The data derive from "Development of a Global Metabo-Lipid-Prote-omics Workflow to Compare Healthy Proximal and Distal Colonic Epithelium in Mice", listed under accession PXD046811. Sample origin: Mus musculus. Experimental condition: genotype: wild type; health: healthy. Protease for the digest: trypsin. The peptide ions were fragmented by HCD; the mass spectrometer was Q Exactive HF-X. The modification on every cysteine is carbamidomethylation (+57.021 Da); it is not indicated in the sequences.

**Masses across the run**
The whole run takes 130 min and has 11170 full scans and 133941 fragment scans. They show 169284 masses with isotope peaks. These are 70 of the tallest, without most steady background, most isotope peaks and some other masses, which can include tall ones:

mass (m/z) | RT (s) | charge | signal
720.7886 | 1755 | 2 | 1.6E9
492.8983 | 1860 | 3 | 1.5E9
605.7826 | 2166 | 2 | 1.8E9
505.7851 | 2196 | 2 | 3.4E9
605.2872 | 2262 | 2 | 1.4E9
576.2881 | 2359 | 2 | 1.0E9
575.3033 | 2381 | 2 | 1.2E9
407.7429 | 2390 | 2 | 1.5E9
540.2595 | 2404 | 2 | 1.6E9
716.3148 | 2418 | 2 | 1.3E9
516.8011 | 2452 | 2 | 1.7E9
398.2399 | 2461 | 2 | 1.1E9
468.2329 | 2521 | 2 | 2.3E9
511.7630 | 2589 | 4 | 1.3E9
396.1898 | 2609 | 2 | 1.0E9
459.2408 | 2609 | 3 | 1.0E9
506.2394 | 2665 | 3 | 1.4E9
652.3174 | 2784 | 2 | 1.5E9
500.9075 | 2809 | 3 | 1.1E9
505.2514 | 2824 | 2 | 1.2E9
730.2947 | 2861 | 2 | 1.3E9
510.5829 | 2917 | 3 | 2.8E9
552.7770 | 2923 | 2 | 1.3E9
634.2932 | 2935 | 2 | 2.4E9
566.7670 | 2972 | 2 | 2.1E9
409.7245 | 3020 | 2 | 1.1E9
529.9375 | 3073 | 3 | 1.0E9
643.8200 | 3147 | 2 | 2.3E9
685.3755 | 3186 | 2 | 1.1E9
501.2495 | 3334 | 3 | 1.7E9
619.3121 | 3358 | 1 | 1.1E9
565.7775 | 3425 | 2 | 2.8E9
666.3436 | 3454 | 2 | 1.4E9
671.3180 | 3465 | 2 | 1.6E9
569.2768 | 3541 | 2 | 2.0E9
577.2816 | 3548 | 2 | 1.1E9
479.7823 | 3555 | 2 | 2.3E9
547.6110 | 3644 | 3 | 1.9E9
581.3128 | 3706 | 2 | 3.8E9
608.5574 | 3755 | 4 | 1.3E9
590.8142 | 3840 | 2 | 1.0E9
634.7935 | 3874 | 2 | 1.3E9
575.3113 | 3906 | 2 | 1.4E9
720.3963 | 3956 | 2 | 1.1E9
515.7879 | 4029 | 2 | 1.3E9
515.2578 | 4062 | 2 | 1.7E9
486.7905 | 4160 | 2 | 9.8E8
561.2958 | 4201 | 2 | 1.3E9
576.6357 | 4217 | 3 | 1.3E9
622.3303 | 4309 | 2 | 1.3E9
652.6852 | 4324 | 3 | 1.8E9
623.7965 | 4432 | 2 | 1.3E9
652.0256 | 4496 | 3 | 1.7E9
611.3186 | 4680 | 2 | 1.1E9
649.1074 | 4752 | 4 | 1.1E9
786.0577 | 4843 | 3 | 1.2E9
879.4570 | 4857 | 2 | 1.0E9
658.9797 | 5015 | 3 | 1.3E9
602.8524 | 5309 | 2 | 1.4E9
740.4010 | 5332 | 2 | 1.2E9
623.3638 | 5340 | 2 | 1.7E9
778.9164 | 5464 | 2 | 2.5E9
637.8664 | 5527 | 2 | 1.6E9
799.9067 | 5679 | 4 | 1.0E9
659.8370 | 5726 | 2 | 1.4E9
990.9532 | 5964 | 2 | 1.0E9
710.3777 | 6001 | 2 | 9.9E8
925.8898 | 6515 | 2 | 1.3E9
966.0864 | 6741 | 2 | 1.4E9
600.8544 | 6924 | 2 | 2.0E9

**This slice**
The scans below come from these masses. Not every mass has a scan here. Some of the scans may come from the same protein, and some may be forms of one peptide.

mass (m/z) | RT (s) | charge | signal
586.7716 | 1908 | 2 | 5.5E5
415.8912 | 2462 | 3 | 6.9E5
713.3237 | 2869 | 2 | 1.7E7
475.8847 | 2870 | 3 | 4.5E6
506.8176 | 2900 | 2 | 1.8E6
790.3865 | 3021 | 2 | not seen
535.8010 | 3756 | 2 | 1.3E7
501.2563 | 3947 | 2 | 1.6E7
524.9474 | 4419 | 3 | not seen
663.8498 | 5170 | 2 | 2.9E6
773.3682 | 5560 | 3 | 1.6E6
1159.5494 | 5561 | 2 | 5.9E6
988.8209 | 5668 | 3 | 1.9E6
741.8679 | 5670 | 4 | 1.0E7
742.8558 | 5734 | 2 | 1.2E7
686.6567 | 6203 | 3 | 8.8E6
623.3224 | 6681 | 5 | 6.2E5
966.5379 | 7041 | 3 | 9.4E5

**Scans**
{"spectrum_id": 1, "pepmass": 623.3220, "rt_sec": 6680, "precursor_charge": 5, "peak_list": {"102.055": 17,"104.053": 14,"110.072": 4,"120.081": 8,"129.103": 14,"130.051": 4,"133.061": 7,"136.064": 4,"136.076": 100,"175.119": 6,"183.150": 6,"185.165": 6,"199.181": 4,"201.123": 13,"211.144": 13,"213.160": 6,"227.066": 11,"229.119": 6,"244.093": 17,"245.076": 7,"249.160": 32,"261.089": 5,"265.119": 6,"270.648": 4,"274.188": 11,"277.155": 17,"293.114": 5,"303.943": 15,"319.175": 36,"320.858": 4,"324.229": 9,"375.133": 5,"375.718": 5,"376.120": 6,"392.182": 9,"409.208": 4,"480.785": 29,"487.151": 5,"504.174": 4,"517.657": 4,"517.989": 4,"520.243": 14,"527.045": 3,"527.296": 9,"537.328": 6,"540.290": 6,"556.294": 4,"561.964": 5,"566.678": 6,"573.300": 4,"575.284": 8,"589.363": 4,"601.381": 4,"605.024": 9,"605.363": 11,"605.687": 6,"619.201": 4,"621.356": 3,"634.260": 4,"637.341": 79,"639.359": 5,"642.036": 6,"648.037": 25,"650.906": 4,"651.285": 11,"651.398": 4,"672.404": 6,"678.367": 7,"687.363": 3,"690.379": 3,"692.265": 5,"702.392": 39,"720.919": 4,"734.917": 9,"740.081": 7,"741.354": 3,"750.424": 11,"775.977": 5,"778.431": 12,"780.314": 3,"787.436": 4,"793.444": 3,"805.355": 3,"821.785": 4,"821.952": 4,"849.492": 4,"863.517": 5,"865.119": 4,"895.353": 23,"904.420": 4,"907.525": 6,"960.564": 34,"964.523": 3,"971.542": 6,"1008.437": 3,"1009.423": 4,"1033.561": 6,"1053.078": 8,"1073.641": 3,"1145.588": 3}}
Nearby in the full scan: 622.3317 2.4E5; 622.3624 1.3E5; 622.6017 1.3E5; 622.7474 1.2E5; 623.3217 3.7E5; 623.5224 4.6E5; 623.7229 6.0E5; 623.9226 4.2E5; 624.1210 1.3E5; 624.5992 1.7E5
Marked peaks: E immonium 102.055, M immonium 104.053, H immonium 110.072, F immonium 120.081, Y immonium 136.076, y1 175.119, internal LP-28 183.150, internal IV-28 185.165, internal LD-28 201.123, internal LP 211.144, internal IV 213.160, internal ED-18 227.066, internal LD 229.119, internal DQ 244.093, internal ED 245.076, a2 249.160, internal ME 261.089, internal YE-28 265.119, y4^2 270.648, y2 274.188, b2 277.155, internal YE 293.114, y5^2 319.175, y8^3 320.858, internal LPL 324.229, internal DQM 375.133, y6^2 375.718, internal MED 376.120, b3 392.182, y8^2 480.785, internal DQME 504.174, y13^3 517.657, y13^3 13C 517.989, b4 520.243, y9^2 537.328, y4 540.290, y14^3 566.678, y10^2 601.381, y15^3 605.024, y15^3 13C 605.363, b5-17 634.260, y5 637.341, y16^3 648.037, y11^2 650.906, b5 651.285, y17^3 702.392, y18^3 740.081, y6 750.424, y13^2 775.977, y19^3 778.431, b6 780.314, y7 863.517, y21^3 865.119, b7 895.353, y8 960.564, y16^2 971.542, b8 1008.437, y17^2 1053.078, y9 1073.641
First choice: YLDQMEDLYEDFHIVKLPLLPHEVR
Certainty: confident, 99%

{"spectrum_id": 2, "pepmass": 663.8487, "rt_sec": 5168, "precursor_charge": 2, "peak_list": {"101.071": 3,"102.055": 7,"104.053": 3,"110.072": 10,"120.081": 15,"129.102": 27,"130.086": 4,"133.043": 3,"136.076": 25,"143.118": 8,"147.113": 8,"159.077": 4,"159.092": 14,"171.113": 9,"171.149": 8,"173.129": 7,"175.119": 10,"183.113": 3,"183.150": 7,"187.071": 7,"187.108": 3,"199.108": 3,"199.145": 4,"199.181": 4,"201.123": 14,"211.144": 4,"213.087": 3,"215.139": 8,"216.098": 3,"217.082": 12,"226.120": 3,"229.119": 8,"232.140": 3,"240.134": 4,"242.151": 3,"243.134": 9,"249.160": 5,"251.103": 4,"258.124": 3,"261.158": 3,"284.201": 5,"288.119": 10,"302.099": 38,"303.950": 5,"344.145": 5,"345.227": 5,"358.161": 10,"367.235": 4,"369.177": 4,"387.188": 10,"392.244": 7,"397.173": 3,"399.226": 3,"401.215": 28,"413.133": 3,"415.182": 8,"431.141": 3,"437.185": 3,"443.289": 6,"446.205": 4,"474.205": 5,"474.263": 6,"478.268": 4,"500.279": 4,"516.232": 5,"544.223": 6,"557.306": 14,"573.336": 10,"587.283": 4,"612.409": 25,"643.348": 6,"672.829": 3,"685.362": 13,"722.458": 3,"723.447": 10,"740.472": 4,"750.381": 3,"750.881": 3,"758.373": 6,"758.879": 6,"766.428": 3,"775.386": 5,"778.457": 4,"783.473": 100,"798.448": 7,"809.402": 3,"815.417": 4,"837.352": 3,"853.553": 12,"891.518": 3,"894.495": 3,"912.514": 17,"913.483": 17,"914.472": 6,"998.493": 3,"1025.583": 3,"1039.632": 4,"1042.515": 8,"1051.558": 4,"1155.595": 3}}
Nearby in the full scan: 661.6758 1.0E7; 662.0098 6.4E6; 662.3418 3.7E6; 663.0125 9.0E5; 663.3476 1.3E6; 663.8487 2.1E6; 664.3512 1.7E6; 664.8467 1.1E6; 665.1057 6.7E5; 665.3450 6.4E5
Marked peaks: E immonium 102.055, a2 159.077, y1 175.119, b2 187.071, y2 232.140, b3 302.099, internal DDL 344.145, y3 345.227, internal DLE 358.161, a4 387.188, y7^2 392.244, b4-18 397.173, internal VELG 399.226, b4 415.182, y4 474.263, a5 516.232, b5 544.223, y5 573.336, y7 783.473, y8-18 894.495, y8 912.514, y9 1025.583
First choice: ADDLEPIVELGR
Certainty: confident, 99%

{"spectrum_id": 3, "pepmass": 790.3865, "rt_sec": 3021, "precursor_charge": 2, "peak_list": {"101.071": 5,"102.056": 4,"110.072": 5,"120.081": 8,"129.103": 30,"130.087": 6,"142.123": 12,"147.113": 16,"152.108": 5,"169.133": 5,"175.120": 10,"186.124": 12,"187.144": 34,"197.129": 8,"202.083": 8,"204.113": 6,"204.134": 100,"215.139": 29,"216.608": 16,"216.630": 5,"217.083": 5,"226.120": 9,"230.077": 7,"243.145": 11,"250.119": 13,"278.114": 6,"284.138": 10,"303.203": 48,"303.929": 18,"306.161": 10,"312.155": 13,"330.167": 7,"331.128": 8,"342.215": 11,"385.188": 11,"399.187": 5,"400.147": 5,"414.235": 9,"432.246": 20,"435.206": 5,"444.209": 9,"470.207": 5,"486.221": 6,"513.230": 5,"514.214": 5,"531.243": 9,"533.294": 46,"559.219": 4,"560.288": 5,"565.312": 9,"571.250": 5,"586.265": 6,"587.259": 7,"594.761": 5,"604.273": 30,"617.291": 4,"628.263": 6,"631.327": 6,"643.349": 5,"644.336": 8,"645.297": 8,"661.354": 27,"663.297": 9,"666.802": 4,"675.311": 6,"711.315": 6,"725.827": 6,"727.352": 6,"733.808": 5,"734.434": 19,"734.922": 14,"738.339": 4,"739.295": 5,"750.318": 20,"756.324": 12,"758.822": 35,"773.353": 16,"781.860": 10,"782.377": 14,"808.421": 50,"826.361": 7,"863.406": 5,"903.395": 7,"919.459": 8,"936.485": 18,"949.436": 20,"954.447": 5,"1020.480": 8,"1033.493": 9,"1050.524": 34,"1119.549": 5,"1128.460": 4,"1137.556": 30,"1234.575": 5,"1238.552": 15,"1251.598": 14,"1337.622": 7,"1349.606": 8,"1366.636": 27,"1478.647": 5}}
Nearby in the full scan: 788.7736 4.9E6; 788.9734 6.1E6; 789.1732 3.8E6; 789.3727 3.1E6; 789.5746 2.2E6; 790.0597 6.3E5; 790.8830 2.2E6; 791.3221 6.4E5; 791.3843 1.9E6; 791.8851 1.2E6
Marked peaks: y1 175.120, b2-17 226.120, b2 243.145, b3 342.215, b5 560.288, y5 565.312, b6 631.327, y9 949.436, y10 1020.480, y12 1238.552, y13 1337.622
First choice: NKVSMAPDGN(+0.98)GGLYR
Certainty: possible, 50%

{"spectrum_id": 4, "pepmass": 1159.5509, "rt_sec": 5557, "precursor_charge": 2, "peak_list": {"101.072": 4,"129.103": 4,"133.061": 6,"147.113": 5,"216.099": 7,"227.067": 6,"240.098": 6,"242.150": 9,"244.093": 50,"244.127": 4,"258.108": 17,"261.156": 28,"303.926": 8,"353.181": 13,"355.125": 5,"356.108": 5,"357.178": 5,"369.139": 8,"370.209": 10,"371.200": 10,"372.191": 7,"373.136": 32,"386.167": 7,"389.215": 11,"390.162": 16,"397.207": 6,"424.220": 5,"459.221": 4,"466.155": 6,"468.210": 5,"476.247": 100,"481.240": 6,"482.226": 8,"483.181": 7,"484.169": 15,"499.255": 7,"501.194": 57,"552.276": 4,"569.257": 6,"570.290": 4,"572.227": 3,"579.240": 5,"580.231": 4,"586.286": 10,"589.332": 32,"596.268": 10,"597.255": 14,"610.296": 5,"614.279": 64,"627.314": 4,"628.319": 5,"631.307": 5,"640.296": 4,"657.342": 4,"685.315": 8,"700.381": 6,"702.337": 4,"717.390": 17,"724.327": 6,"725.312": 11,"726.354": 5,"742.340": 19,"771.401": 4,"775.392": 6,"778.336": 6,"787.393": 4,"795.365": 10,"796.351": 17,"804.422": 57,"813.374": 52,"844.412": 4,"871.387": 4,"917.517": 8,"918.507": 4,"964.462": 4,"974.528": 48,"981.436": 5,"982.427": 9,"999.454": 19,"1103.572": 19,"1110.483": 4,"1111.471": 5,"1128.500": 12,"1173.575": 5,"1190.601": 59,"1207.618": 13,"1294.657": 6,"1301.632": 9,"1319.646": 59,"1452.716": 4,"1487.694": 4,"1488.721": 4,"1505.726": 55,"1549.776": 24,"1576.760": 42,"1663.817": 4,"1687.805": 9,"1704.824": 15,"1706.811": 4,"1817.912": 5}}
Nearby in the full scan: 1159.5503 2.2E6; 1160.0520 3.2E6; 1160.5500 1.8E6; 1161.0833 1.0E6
Marked peaks: Q immonium 101.072, y1-18 129.103, y1 147.113, a2 216.099, b2-17 227.067, internal QE-18 240.098, internal QL 242.150, b2 244.093, y2-17 244.127, internal QE 258.108, y2 261.156, b3-18 355.125, b3-17 356.108, internal QLQ 370.209, y3-17 372.191, b3 373.136, internal QEQ 386.167, y3 389.215, y4-17 459.221, y4 476.247, b4-18 483.181, b4-17 484.169, internal QEQL 499.255, b4 501.194, a5 586.286, y5 589.332, b5-18 596.268, b5-17 597.255, b5 614.279, y6 717.390, b6-18 724.327, b6-17 725.312, b6 742.340, y7-17 787.393, b7-18 795.365, b7-17 796.351, y7 804.422, b7 813.374, y9 974.528, b8-18 981.436, b8-17 982.427, b8 999.454, y10 1103.572, b9-18 1110.483, b9-17 1111.471, b9 1128.500, y11-17 1173.575, y11 1190.601, y12-18 1301.632, y12 1319.646, y13 1505.726, y14 1576.760, y15-17 1687.805, y15 1704.824, y16 1817.912
First choice: DQEQLQAWESEGLSQISQNK
Certainty: confident, 99%

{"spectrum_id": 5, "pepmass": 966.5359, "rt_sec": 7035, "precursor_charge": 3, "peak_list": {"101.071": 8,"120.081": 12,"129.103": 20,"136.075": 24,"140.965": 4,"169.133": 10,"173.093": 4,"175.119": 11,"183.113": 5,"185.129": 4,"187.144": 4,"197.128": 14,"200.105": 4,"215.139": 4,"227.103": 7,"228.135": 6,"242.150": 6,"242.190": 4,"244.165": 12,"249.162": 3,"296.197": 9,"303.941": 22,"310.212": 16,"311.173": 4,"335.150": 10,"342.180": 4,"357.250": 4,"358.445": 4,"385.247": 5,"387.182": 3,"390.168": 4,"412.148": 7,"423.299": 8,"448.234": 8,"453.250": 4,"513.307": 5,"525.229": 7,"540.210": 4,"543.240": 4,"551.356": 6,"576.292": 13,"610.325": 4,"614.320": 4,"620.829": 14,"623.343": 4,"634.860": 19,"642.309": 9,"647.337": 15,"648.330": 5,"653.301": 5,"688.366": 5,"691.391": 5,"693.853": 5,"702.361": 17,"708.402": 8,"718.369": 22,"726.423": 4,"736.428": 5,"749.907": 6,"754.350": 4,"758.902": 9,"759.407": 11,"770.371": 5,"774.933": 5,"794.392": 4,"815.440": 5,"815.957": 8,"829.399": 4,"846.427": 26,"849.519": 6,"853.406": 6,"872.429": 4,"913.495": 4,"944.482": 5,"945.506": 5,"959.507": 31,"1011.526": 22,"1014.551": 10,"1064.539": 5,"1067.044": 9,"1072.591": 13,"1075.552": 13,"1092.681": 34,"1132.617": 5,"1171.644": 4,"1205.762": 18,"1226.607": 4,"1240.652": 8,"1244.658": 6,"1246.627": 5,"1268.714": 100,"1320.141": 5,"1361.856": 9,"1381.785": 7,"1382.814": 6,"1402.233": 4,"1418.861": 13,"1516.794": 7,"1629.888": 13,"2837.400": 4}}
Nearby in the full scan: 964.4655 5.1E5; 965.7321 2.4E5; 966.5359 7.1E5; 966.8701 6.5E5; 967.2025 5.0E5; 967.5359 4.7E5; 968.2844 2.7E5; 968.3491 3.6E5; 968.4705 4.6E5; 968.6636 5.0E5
Marked peaks: Q immonium 101.071, Y immonium 136.075, internal PV-28 169.133, y1 175.119, internal IA 185.129, internal PV 197.128, internal QA 200.105, internal PE 227.103, internal LQ 242.150, b2 242.190, b3-17 296.197, internal LPV 310.212, y2 335.150, internal PEY 390.168, internal LLPV 423.299, y3 448.234, internal PVLIQ 551.356, y4 576.292, b12^2 620.829, y11^2 634.860, y5 647.337, y12^2 691.391, b13-17^2 693.853, b13^2 702.361, y6 718.369, b14-18^2 749.907, b14^2 758.902, b14^2 13C 759.407, b15^2 815.440, y7-17 829.399, y7 846.427, b17^2 913.495, y8 959.507, b10 1014.551, y9 1072.591, y10 1171.644, b12 1240.652, y11 1268.714, y12 1381.785, b14 1516.794, b15 1629.888
First choice: KIAASLQSQSPEYLLPVLIQAAQLCR
Certainty: confident, 99%

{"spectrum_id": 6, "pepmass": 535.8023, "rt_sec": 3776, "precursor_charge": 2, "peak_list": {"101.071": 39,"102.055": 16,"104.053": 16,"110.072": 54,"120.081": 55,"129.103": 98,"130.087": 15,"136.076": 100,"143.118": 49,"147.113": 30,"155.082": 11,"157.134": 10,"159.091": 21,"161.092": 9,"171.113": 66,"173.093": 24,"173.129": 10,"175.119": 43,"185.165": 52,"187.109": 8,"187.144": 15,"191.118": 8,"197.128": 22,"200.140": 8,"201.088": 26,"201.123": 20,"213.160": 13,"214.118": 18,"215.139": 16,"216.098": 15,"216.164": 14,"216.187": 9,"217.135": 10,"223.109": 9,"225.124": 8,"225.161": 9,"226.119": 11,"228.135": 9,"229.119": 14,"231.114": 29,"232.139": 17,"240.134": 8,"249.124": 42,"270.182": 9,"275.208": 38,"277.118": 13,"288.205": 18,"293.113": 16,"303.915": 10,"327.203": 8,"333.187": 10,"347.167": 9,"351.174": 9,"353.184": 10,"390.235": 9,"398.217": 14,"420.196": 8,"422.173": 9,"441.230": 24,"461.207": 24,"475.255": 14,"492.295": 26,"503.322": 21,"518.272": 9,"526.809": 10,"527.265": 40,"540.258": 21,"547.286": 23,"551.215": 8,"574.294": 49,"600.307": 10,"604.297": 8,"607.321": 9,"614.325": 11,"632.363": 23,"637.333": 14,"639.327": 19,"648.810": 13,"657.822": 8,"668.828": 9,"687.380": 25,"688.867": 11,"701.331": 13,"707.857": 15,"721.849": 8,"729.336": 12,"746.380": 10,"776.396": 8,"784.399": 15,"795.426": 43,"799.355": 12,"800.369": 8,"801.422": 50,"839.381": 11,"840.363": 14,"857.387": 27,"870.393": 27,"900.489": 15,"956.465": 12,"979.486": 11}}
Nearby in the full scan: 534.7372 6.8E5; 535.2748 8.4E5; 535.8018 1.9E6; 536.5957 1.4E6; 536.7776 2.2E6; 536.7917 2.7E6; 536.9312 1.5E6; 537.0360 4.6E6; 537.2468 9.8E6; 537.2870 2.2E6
Marked peaks: a2 143.118, b2 171.113, y1 175.119, y2 232.139, b3 270.182, y3 347.167, y4 461.207, y5 574.294, y6 687.380, y7-17 784.399, y7 801.422, y8 900.489
First choice: VAVNILNN(+0.98)GR
Certainty: confident, 98%

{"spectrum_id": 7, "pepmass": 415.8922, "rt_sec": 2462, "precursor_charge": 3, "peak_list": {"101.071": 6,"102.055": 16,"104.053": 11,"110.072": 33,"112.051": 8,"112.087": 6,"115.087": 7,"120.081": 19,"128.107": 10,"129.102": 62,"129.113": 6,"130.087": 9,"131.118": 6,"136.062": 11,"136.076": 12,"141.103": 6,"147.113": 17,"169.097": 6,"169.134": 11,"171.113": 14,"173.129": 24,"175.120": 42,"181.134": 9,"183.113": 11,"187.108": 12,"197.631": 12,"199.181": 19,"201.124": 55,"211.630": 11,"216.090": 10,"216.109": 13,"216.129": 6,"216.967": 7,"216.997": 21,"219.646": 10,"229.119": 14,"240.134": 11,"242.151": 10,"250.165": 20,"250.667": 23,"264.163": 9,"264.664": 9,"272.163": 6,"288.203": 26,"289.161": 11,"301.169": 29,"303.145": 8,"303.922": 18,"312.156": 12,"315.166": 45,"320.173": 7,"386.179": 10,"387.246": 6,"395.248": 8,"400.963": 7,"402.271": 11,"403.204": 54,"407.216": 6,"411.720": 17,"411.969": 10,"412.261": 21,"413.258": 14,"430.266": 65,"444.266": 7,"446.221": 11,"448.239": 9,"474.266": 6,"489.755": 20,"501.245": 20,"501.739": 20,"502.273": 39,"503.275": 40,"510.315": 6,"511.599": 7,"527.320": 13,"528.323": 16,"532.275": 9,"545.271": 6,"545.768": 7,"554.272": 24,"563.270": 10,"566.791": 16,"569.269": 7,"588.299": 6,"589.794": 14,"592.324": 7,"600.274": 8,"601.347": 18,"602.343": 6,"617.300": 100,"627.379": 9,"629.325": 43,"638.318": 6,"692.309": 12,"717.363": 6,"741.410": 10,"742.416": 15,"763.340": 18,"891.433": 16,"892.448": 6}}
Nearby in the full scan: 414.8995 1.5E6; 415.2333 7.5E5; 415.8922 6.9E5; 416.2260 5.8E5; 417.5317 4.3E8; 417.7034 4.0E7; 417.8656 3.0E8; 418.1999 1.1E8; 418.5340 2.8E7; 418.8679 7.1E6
Marked peaks: Q immonium 101.071, E immonium 102.055, R-17 immonium 112.087, R immonium 129.113, y1 175.120, a2 199.181, y3-17^2 216.109, y7^2 446.221, y3 448.239, y8-18^2 501.245, y8-17^2 501.739, y4 563.270, y9^2 566.791, y5 692.309, y6 763.340, y7 891.433
First choice: ILQKAEDLCR
Certainty: probable, 90%
Another precursor seems to contribute: KISTPVDVNNR (3+), giving y2 289.161, y3 403.204, b4 430.266, y4 502.273, b5 527.320, y5 617.300, b7 741.410

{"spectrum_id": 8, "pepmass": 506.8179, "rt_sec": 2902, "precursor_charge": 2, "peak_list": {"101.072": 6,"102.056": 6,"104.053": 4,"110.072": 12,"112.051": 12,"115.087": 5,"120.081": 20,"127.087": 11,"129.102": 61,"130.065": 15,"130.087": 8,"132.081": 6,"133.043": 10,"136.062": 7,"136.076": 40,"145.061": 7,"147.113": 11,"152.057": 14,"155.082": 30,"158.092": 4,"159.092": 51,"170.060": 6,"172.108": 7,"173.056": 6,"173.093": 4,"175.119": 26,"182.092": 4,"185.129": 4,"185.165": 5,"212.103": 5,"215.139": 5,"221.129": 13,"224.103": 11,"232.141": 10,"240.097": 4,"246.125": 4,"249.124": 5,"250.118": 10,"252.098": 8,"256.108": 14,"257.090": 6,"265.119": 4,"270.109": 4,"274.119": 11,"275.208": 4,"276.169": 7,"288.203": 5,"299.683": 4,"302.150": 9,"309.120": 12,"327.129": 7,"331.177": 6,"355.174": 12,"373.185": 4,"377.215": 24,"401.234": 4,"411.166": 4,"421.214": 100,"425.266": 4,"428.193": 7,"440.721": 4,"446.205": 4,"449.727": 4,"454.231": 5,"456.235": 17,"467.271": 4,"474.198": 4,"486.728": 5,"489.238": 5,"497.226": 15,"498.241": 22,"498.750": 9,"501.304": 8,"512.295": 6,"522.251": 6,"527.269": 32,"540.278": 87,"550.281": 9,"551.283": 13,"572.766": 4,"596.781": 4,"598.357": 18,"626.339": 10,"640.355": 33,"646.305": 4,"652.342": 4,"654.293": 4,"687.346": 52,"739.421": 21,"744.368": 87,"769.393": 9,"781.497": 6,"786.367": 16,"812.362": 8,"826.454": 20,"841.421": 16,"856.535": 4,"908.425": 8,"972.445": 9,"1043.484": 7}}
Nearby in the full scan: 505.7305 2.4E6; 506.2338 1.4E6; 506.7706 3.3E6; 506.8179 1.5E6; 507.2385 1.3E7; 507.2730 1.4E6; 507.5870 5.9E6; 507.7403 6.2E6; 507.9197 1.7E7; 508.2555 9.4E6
Marked peaks: none
First choice: unidentified
Seems to contain ions of: WSVLAGHSR (2+), giving y1 175.119, b2 274.119, b3 373.185, y4 456.235, y5 527.269, y6 640.355, y7 739.421, y8 826.454

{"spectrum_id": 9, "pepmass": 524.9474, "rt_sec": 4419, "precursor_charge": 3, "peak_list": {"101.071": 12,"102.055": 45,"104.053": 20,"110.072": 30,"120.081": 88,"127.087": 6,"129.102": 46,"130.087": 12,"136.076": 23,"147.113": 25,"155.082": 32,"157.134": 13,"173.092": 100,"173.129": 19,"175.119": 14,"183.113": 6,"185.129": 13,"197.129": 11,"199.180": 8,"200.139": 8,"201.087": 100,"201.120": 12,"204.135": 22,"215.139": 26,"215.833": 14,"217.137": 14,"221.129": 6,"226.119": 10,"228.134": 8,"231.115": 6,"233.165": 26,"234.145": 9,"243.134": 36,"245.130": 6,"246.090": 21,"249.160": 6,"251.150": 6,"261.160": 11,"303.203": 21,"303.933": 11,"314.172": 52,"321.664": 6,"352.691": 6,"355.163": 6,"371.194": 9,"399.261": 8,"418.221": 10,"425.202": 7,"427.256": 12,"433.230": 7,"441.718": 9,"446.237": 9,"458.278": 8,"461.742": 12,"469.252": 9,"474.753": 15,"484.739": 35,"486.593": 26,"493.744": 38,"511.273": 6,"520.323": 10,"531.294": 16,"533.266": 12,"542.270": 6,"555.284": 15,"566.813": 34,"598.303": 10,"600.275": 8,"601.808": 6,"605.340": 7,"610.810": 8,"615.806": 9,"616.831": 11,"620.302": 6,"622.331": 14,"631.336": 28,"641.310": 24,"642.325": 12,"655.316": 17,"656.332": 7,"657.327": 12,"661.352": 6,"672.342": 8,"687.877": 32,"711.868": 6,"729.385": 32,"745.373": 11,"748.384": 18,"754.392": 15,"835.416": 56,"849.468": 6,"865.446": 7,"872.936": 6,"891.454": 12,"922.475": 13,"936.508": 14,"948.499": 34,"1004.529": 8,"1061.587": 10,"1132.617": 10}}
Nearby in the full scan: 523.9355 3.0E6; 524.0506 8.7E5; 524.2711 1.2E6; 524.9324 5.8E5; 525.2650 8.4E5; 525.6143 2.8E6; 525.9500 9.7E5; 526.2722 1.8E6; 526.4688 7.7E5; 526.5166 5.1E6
Marked peaks: E immonium 102.055, H immonium 110.072, y1 175.119, b2-18 197.129, b2 215.139, y6^2 418.221, y7^2 461.742, y4-17 533.266, b11-18^2 622.331, b11^2 631.336, y6 835.416, y7 922.475
First choice: TLPNKPSERTHHR
Certainty: likely, 75%

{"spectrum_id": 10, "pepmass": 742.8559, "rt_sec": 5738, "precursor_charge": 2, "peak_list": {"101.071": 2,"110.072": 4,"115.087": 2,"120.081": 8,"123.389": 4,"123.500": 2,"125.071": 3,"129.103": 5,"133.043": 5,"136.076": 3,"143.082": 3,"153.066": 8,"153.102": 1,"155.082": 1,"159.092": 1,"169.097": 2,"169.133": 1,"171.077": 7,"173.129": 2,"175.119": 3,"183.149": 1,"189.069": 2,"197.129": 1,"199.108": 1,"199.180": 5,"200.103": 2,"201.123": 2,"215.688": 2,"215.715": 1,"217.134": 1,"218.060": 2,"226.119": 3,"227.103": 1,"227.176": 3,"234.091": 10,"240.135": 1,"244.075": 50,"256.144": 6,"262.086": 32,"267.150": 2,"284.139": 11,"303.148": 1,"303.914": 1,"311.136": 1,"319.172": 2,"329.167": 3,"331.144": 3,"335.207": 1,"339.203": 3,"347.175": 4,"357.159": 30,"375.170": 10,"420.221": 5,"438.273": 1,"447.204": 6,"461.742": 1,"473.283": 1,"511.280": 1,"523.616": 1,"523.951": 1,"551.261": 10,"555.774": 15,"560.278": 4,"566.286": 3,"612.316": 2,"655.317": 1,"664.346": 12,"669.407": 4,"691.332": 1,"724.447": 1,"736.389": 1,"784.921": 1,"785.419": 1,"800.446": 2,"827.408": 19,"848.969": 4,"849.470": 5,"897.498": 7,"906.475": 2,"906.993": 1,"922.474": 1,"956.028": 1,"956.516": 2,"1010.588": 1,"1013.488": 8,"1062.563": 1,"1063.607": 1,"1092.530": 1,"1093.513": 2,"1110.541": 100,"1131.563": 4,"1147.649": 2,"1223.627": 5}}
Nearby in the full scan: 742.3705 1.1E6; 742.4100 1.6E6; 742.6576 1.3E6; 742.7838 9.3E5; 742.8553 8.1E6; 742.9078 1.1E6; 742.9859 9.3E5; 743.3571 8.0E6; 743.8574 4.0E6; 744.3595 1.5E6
Marked peaks: a1 133.043, Y immonium 136.076, W immonium 159.092, y1 175.119, a2 234.091, b2-18 244.075, internal PW-28 256.144, b2 262.086, internal PW 284.139, y3 319.172, a3 347.175, b3-18 357.159, b3 375.170, y4 420.221, internal PWY 447.204, y5 551.261, y9^2 555.774, y10^2 612.316, y6 664.346, internal PWYIM 691.332, y7 827.408, y8 1013.488, y9-18 1092.530, y9-17 1093.513, y9 1110.541, y10 1223.627
First choice: CTIPWYIMTSGR
Certainty: confident, 99%

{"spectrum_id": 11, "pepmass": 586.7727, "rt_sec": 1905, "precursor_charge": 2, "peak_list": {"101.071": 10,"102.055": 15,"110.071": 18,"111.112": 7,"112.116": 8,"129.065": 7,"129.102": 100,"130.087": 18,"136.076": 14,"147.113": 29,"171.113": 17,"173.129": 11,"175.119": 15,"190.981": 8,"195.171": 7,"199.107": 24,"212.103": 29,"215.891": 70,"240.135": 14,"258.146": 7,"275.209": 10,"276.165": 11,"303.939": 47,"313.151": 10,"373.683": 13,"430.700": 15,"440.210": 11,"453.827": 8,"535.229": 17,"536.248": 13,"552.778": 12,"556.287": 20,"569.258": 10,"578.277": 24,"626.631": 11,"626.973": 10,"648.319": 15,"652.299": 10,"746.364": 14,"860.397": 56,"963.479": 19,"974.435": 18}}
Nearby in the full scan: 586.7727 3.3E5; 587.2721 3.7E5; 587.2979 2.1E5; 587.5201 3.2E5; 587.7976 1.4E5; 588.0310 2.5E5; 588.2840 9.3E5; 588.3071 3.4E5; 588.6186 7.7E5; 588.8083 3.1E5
Marked peaks: y1-18 129.102, y1-17 130.087, y1 147.113, a2 171.113, b2 199.107, b3 313.151, y7^2 430.700, y4 535.229, y9^2 536.248, y5 648.319, y7 860.397, y8 974.435
First choice: TPNPDINCNK
Certainty: confident, 99%

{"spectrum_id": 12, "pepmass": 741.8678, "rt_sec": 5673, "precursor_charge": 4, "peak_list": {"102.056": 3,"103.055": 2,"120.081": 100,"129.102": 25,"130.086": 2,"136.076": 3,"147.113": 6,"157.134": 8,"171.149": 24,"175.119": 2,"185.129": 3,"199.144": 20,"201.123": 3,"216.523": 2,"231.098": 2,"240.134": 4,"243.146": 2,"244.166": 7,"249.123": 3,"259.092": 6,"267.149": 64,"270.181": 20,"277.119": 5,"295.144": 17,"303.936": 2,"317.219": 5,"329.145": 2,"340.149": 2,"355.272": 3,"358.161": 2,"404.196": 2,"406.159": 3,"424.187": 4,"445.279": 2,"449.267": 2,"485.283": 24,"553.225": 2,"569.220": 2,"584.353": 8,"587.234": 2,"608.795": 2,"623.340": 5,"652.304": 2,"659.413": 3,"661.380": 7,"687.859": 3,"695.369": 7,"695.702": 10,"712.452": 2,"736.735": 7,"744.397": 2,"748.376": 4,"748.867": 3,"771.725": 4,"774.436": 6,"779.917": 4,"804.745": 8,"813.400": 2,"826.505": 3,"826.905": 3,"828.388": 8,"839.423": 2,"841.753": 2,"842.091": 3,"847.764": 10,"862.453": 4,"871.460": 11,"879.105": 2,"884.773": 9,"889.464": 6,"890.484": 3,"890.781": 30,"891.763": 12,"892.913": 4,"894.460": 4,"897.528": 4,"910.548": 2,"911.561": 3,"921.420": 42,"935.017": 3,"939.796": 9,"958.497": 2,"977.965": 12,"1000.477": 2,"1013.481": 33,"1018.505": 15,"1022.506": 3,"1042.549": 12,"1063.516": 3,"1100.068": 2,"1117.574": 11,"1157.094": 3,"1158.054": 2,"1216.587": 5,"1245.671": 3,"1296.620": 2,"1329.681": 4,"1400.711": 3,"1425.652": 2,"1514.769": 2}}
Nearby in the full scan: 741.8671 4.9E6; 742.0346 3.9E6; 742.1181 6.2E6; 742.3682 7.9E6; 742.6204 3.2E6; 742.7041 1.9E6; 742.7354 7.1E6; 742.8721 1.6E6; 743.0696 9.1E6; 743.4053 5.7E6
Marked peaks: E immonium 102.056, F immonium 120.081, y1-18 129.102, y1-17 130.086, y1 147.113, internal AL-28 157.134, internal AL 185.129, internal EE-28 231.098, internal KN 243.146, internal FE-28 249.123, internal EE 259.092, a2 267.149, internal FE 277.119, b2 295.144, y3 317.219, internal VND 329.145, internal EEV-18 340.149, internal EEV 358.161, internal FEE 406.159, b3 424.187, y4 445.279, b4 553.225, y11^2 623.340, b5 652.304, y6 659.413, y12^2 687.859, y19^3 695.369, y19^3 13C 695.702, y13^2 744.397, y21^3 771.725, y7 774.436, y14^2 779.917, y22^3 804.745, y23^3 847.764, y8-18 871.460, y8 889.464, y24^3 890.781, y16^2 894.460, y25^3 939.796, y17^2 958.497, y9 1018.505, y19^2 1042.549, y20^2 1100.068, y10 1117.574, y21^2 1157.094, y11 1245.671
First choice: FFEEVNDPAKNDALEKVEDDTLQGLK
Certainty: confident, 99%

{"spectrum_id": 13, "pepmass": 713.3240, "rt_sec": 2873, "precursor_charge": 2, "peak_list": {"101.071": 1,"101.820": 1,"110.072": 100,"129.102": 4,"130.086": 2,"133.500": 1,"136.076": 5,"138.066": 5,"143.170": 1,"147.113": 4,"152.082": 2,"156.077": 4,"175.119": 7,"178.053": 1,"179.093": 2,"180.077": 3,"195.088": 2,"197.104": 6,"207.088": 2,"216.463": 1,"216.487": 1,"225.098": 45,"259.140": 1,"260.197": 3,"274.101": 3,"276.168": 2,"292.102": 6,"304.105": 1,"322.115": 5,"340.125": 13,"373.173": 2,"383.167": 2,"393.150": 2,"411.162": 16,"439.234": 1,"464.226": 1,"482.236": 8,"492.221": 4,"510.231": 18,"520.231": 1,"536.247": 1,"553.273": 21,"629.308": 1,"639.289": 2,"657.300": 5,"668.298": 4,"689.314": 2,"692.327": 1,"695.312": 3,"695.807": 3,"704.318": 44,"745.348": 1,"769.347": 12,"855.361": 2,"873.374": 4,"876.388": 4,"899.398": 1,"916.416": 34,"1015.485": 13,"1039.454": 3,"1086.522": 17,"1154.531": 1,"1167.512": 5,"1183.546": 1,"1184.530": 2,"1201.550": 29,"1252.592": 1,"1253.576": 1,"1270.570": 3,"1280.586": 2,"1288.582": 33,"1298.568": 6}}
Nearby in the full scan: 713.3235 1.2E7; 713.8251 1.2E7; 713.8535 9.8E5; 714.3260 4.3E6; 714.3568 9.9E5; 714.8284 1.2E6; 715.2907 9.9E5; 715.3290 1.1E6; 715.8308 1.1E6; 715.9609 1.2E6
Marked peaks: H immonium 110.072, Y immonium 136.076, y1 175.119, a2 197.104, b2-18 207.088, b2 225.098, y2-17 259.140, y2 276.168, b3-18 322.115, b3 340.125, internal SDAV 373.173, a4 383.167, b4-18 393.150, b4 411.162, y3 439.234, a5 482.236, b5-18 492.221, b5 510.231, y4-17 536.247, y4 553.273, a6 629.308, b6-18 639.289, b6 657.300, y5 668.298, parent-18^2 704.318, y6 769.347, b8-18 855.361, b8 873.374, y7-17 899.398, y7 916.416, y8 1015.485, y9 1086.522, y10-18 1183.546, y10-17 1184.530, y10 1201.550, y11-18 1270.570, y11 1288.582
First choice: HSDAVFTDNYTR
Certainty: confident, 99%
Another precursor seems to contribute: SRAEAETMYQIK (2+), giving y1 147.113, y2 260.197, b7 745.348, b8 876.388, b9 1039.454, b10 1167.512, b11 1280.586

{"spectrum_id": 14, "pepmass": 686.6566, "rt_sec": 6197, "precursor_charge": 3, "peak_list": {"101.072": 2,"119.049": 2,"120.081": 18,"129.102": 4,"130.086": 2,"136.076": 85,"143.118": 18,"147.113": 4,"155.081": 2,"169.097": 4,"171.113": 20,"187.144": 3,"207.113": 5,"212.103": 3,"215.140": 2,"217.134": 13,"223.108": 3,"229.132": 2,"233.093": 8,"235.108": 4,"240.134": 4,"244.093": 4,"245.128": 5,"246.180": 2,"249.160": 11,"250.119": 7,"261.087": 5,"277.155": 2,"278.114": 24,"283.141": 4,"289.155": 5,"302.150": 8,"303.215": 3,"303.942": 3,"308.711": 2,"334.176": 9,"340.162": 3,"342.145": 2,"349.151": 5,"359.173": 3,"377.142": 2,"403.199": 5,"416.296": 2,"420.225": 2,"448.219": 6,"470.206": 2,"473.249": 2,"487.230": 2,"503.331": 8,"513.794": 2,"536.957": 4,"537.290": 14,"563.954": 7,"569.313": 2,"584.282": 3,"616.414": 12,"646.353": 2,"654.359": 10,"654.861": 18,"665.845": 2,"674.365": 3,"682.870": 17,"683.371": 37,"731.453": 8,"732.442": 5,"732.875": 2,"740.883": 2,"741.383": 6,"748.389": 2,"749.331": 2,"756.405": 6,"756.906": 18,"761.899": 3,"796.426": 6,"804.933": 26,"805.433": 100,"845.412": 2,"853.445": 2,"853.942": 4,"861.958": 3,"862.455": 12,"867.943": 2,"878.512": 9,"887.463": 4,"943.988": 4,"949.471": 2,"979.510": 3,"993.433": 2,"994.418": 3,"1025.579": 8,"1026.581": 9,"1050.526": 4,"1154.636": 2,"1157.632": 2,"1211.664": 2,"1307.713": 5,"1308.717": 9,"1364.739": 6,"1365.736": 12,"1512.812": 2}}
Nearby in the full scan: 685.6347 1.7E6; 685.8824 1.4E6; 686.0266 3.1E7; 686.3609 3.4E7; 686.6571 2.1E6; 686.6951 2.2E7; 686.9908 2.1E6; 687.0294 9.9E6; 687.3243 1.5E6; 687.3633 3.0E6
Marked peaks: Q immonium 101.072, F immonium 120.081, y1-18 129.102, y1-17 130.086, Y immonium 136.076, y1 147.113, y2 246.180, a2 249.160, b2 277.155, y7 887.463, y8 1050.526
First choice: YLDQMEDLYEDFHIVK
Certainty: probable, 90%

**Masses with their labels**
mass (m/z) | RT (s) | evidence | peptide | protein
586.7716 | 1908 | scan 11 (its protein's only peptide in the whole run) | TPNPDINCNK | Trmu (rests on one peptide)
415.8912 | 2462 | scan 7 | ILQKAEDLCR | Srp72
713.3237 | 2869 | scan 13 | HSDAVFTDNYTR | Vip
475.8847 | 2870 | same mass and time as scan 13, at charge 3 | HSDAVFTDNYTR | Vip
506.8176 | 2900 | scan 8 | unknown | -
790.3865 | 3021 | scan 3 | NKVSMAPDGN(+0.98)GGLYR (only a guess) | Uap1, if the peptide is right
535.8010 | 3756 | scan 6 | VAVNILNN(+0.98)GR | Acadvl
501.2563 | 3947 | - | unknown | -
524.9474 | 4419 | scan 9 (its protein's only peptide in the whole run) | TLPNKPSERTHHR (uncertain) | Spata31h1, if the peptide is right (rests on one peptide)
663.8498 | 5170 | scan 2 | ADDLEPIVELGR | Map2k6
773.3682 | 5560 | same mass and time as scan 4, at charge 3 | DQEQLQAWESEGLSQISQNK | Uap1
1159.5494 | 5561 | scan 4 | DQEQLQAWESEGLSQISQNK | Uap1
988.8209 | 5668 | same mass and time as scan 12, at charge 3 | FFEEVNDPAKNDALEKVEDDTLQGLK | Acadvl
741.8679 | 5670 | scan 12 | FFEEVNDPAKNDALEKVEDDTLQGLK | Acadvl
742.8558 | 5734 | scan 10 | CTIPWYIMTSGR | Uap1
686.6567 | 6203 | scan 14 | YLDQMEDLYEDFHIVK | Get3
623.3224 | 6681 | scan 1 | YLDQMEDLYEDFHIVKLPLLPHEVR | Get3
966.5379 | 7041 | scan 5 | KIAASLQSQSPEYLLPVLIQAAQLCR | Srp72

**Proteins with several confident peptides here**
- Scans 1 and 14: 2 peptides of ATPase GET3 (Get3, O54984). These scans cover residues 302-326 of its 348 residues.
- Scans 4 and 10: 2 peptides of UDP-N-acetylhexosamine pyrophosphorylase (Uap1, Q91YN5). These scans cover residues 83-102 and 158-169 of its 522 residues. Scan 3 may belong here too.
- Scans 5 and 7: 2 peptides of Signal recognition particle subunit SRP72 (Srp72, F8VQC1). These scans cover residues 198-207 and 325-350 of its 671 residues.
- Scans 6 and 12: 2 peptides of Very long-chain specific acyl-CoA dehydrogenase, mitochondrial (Acadvl, P50544). These scans cover residues 113-138 and 333-342 of its 656 residues.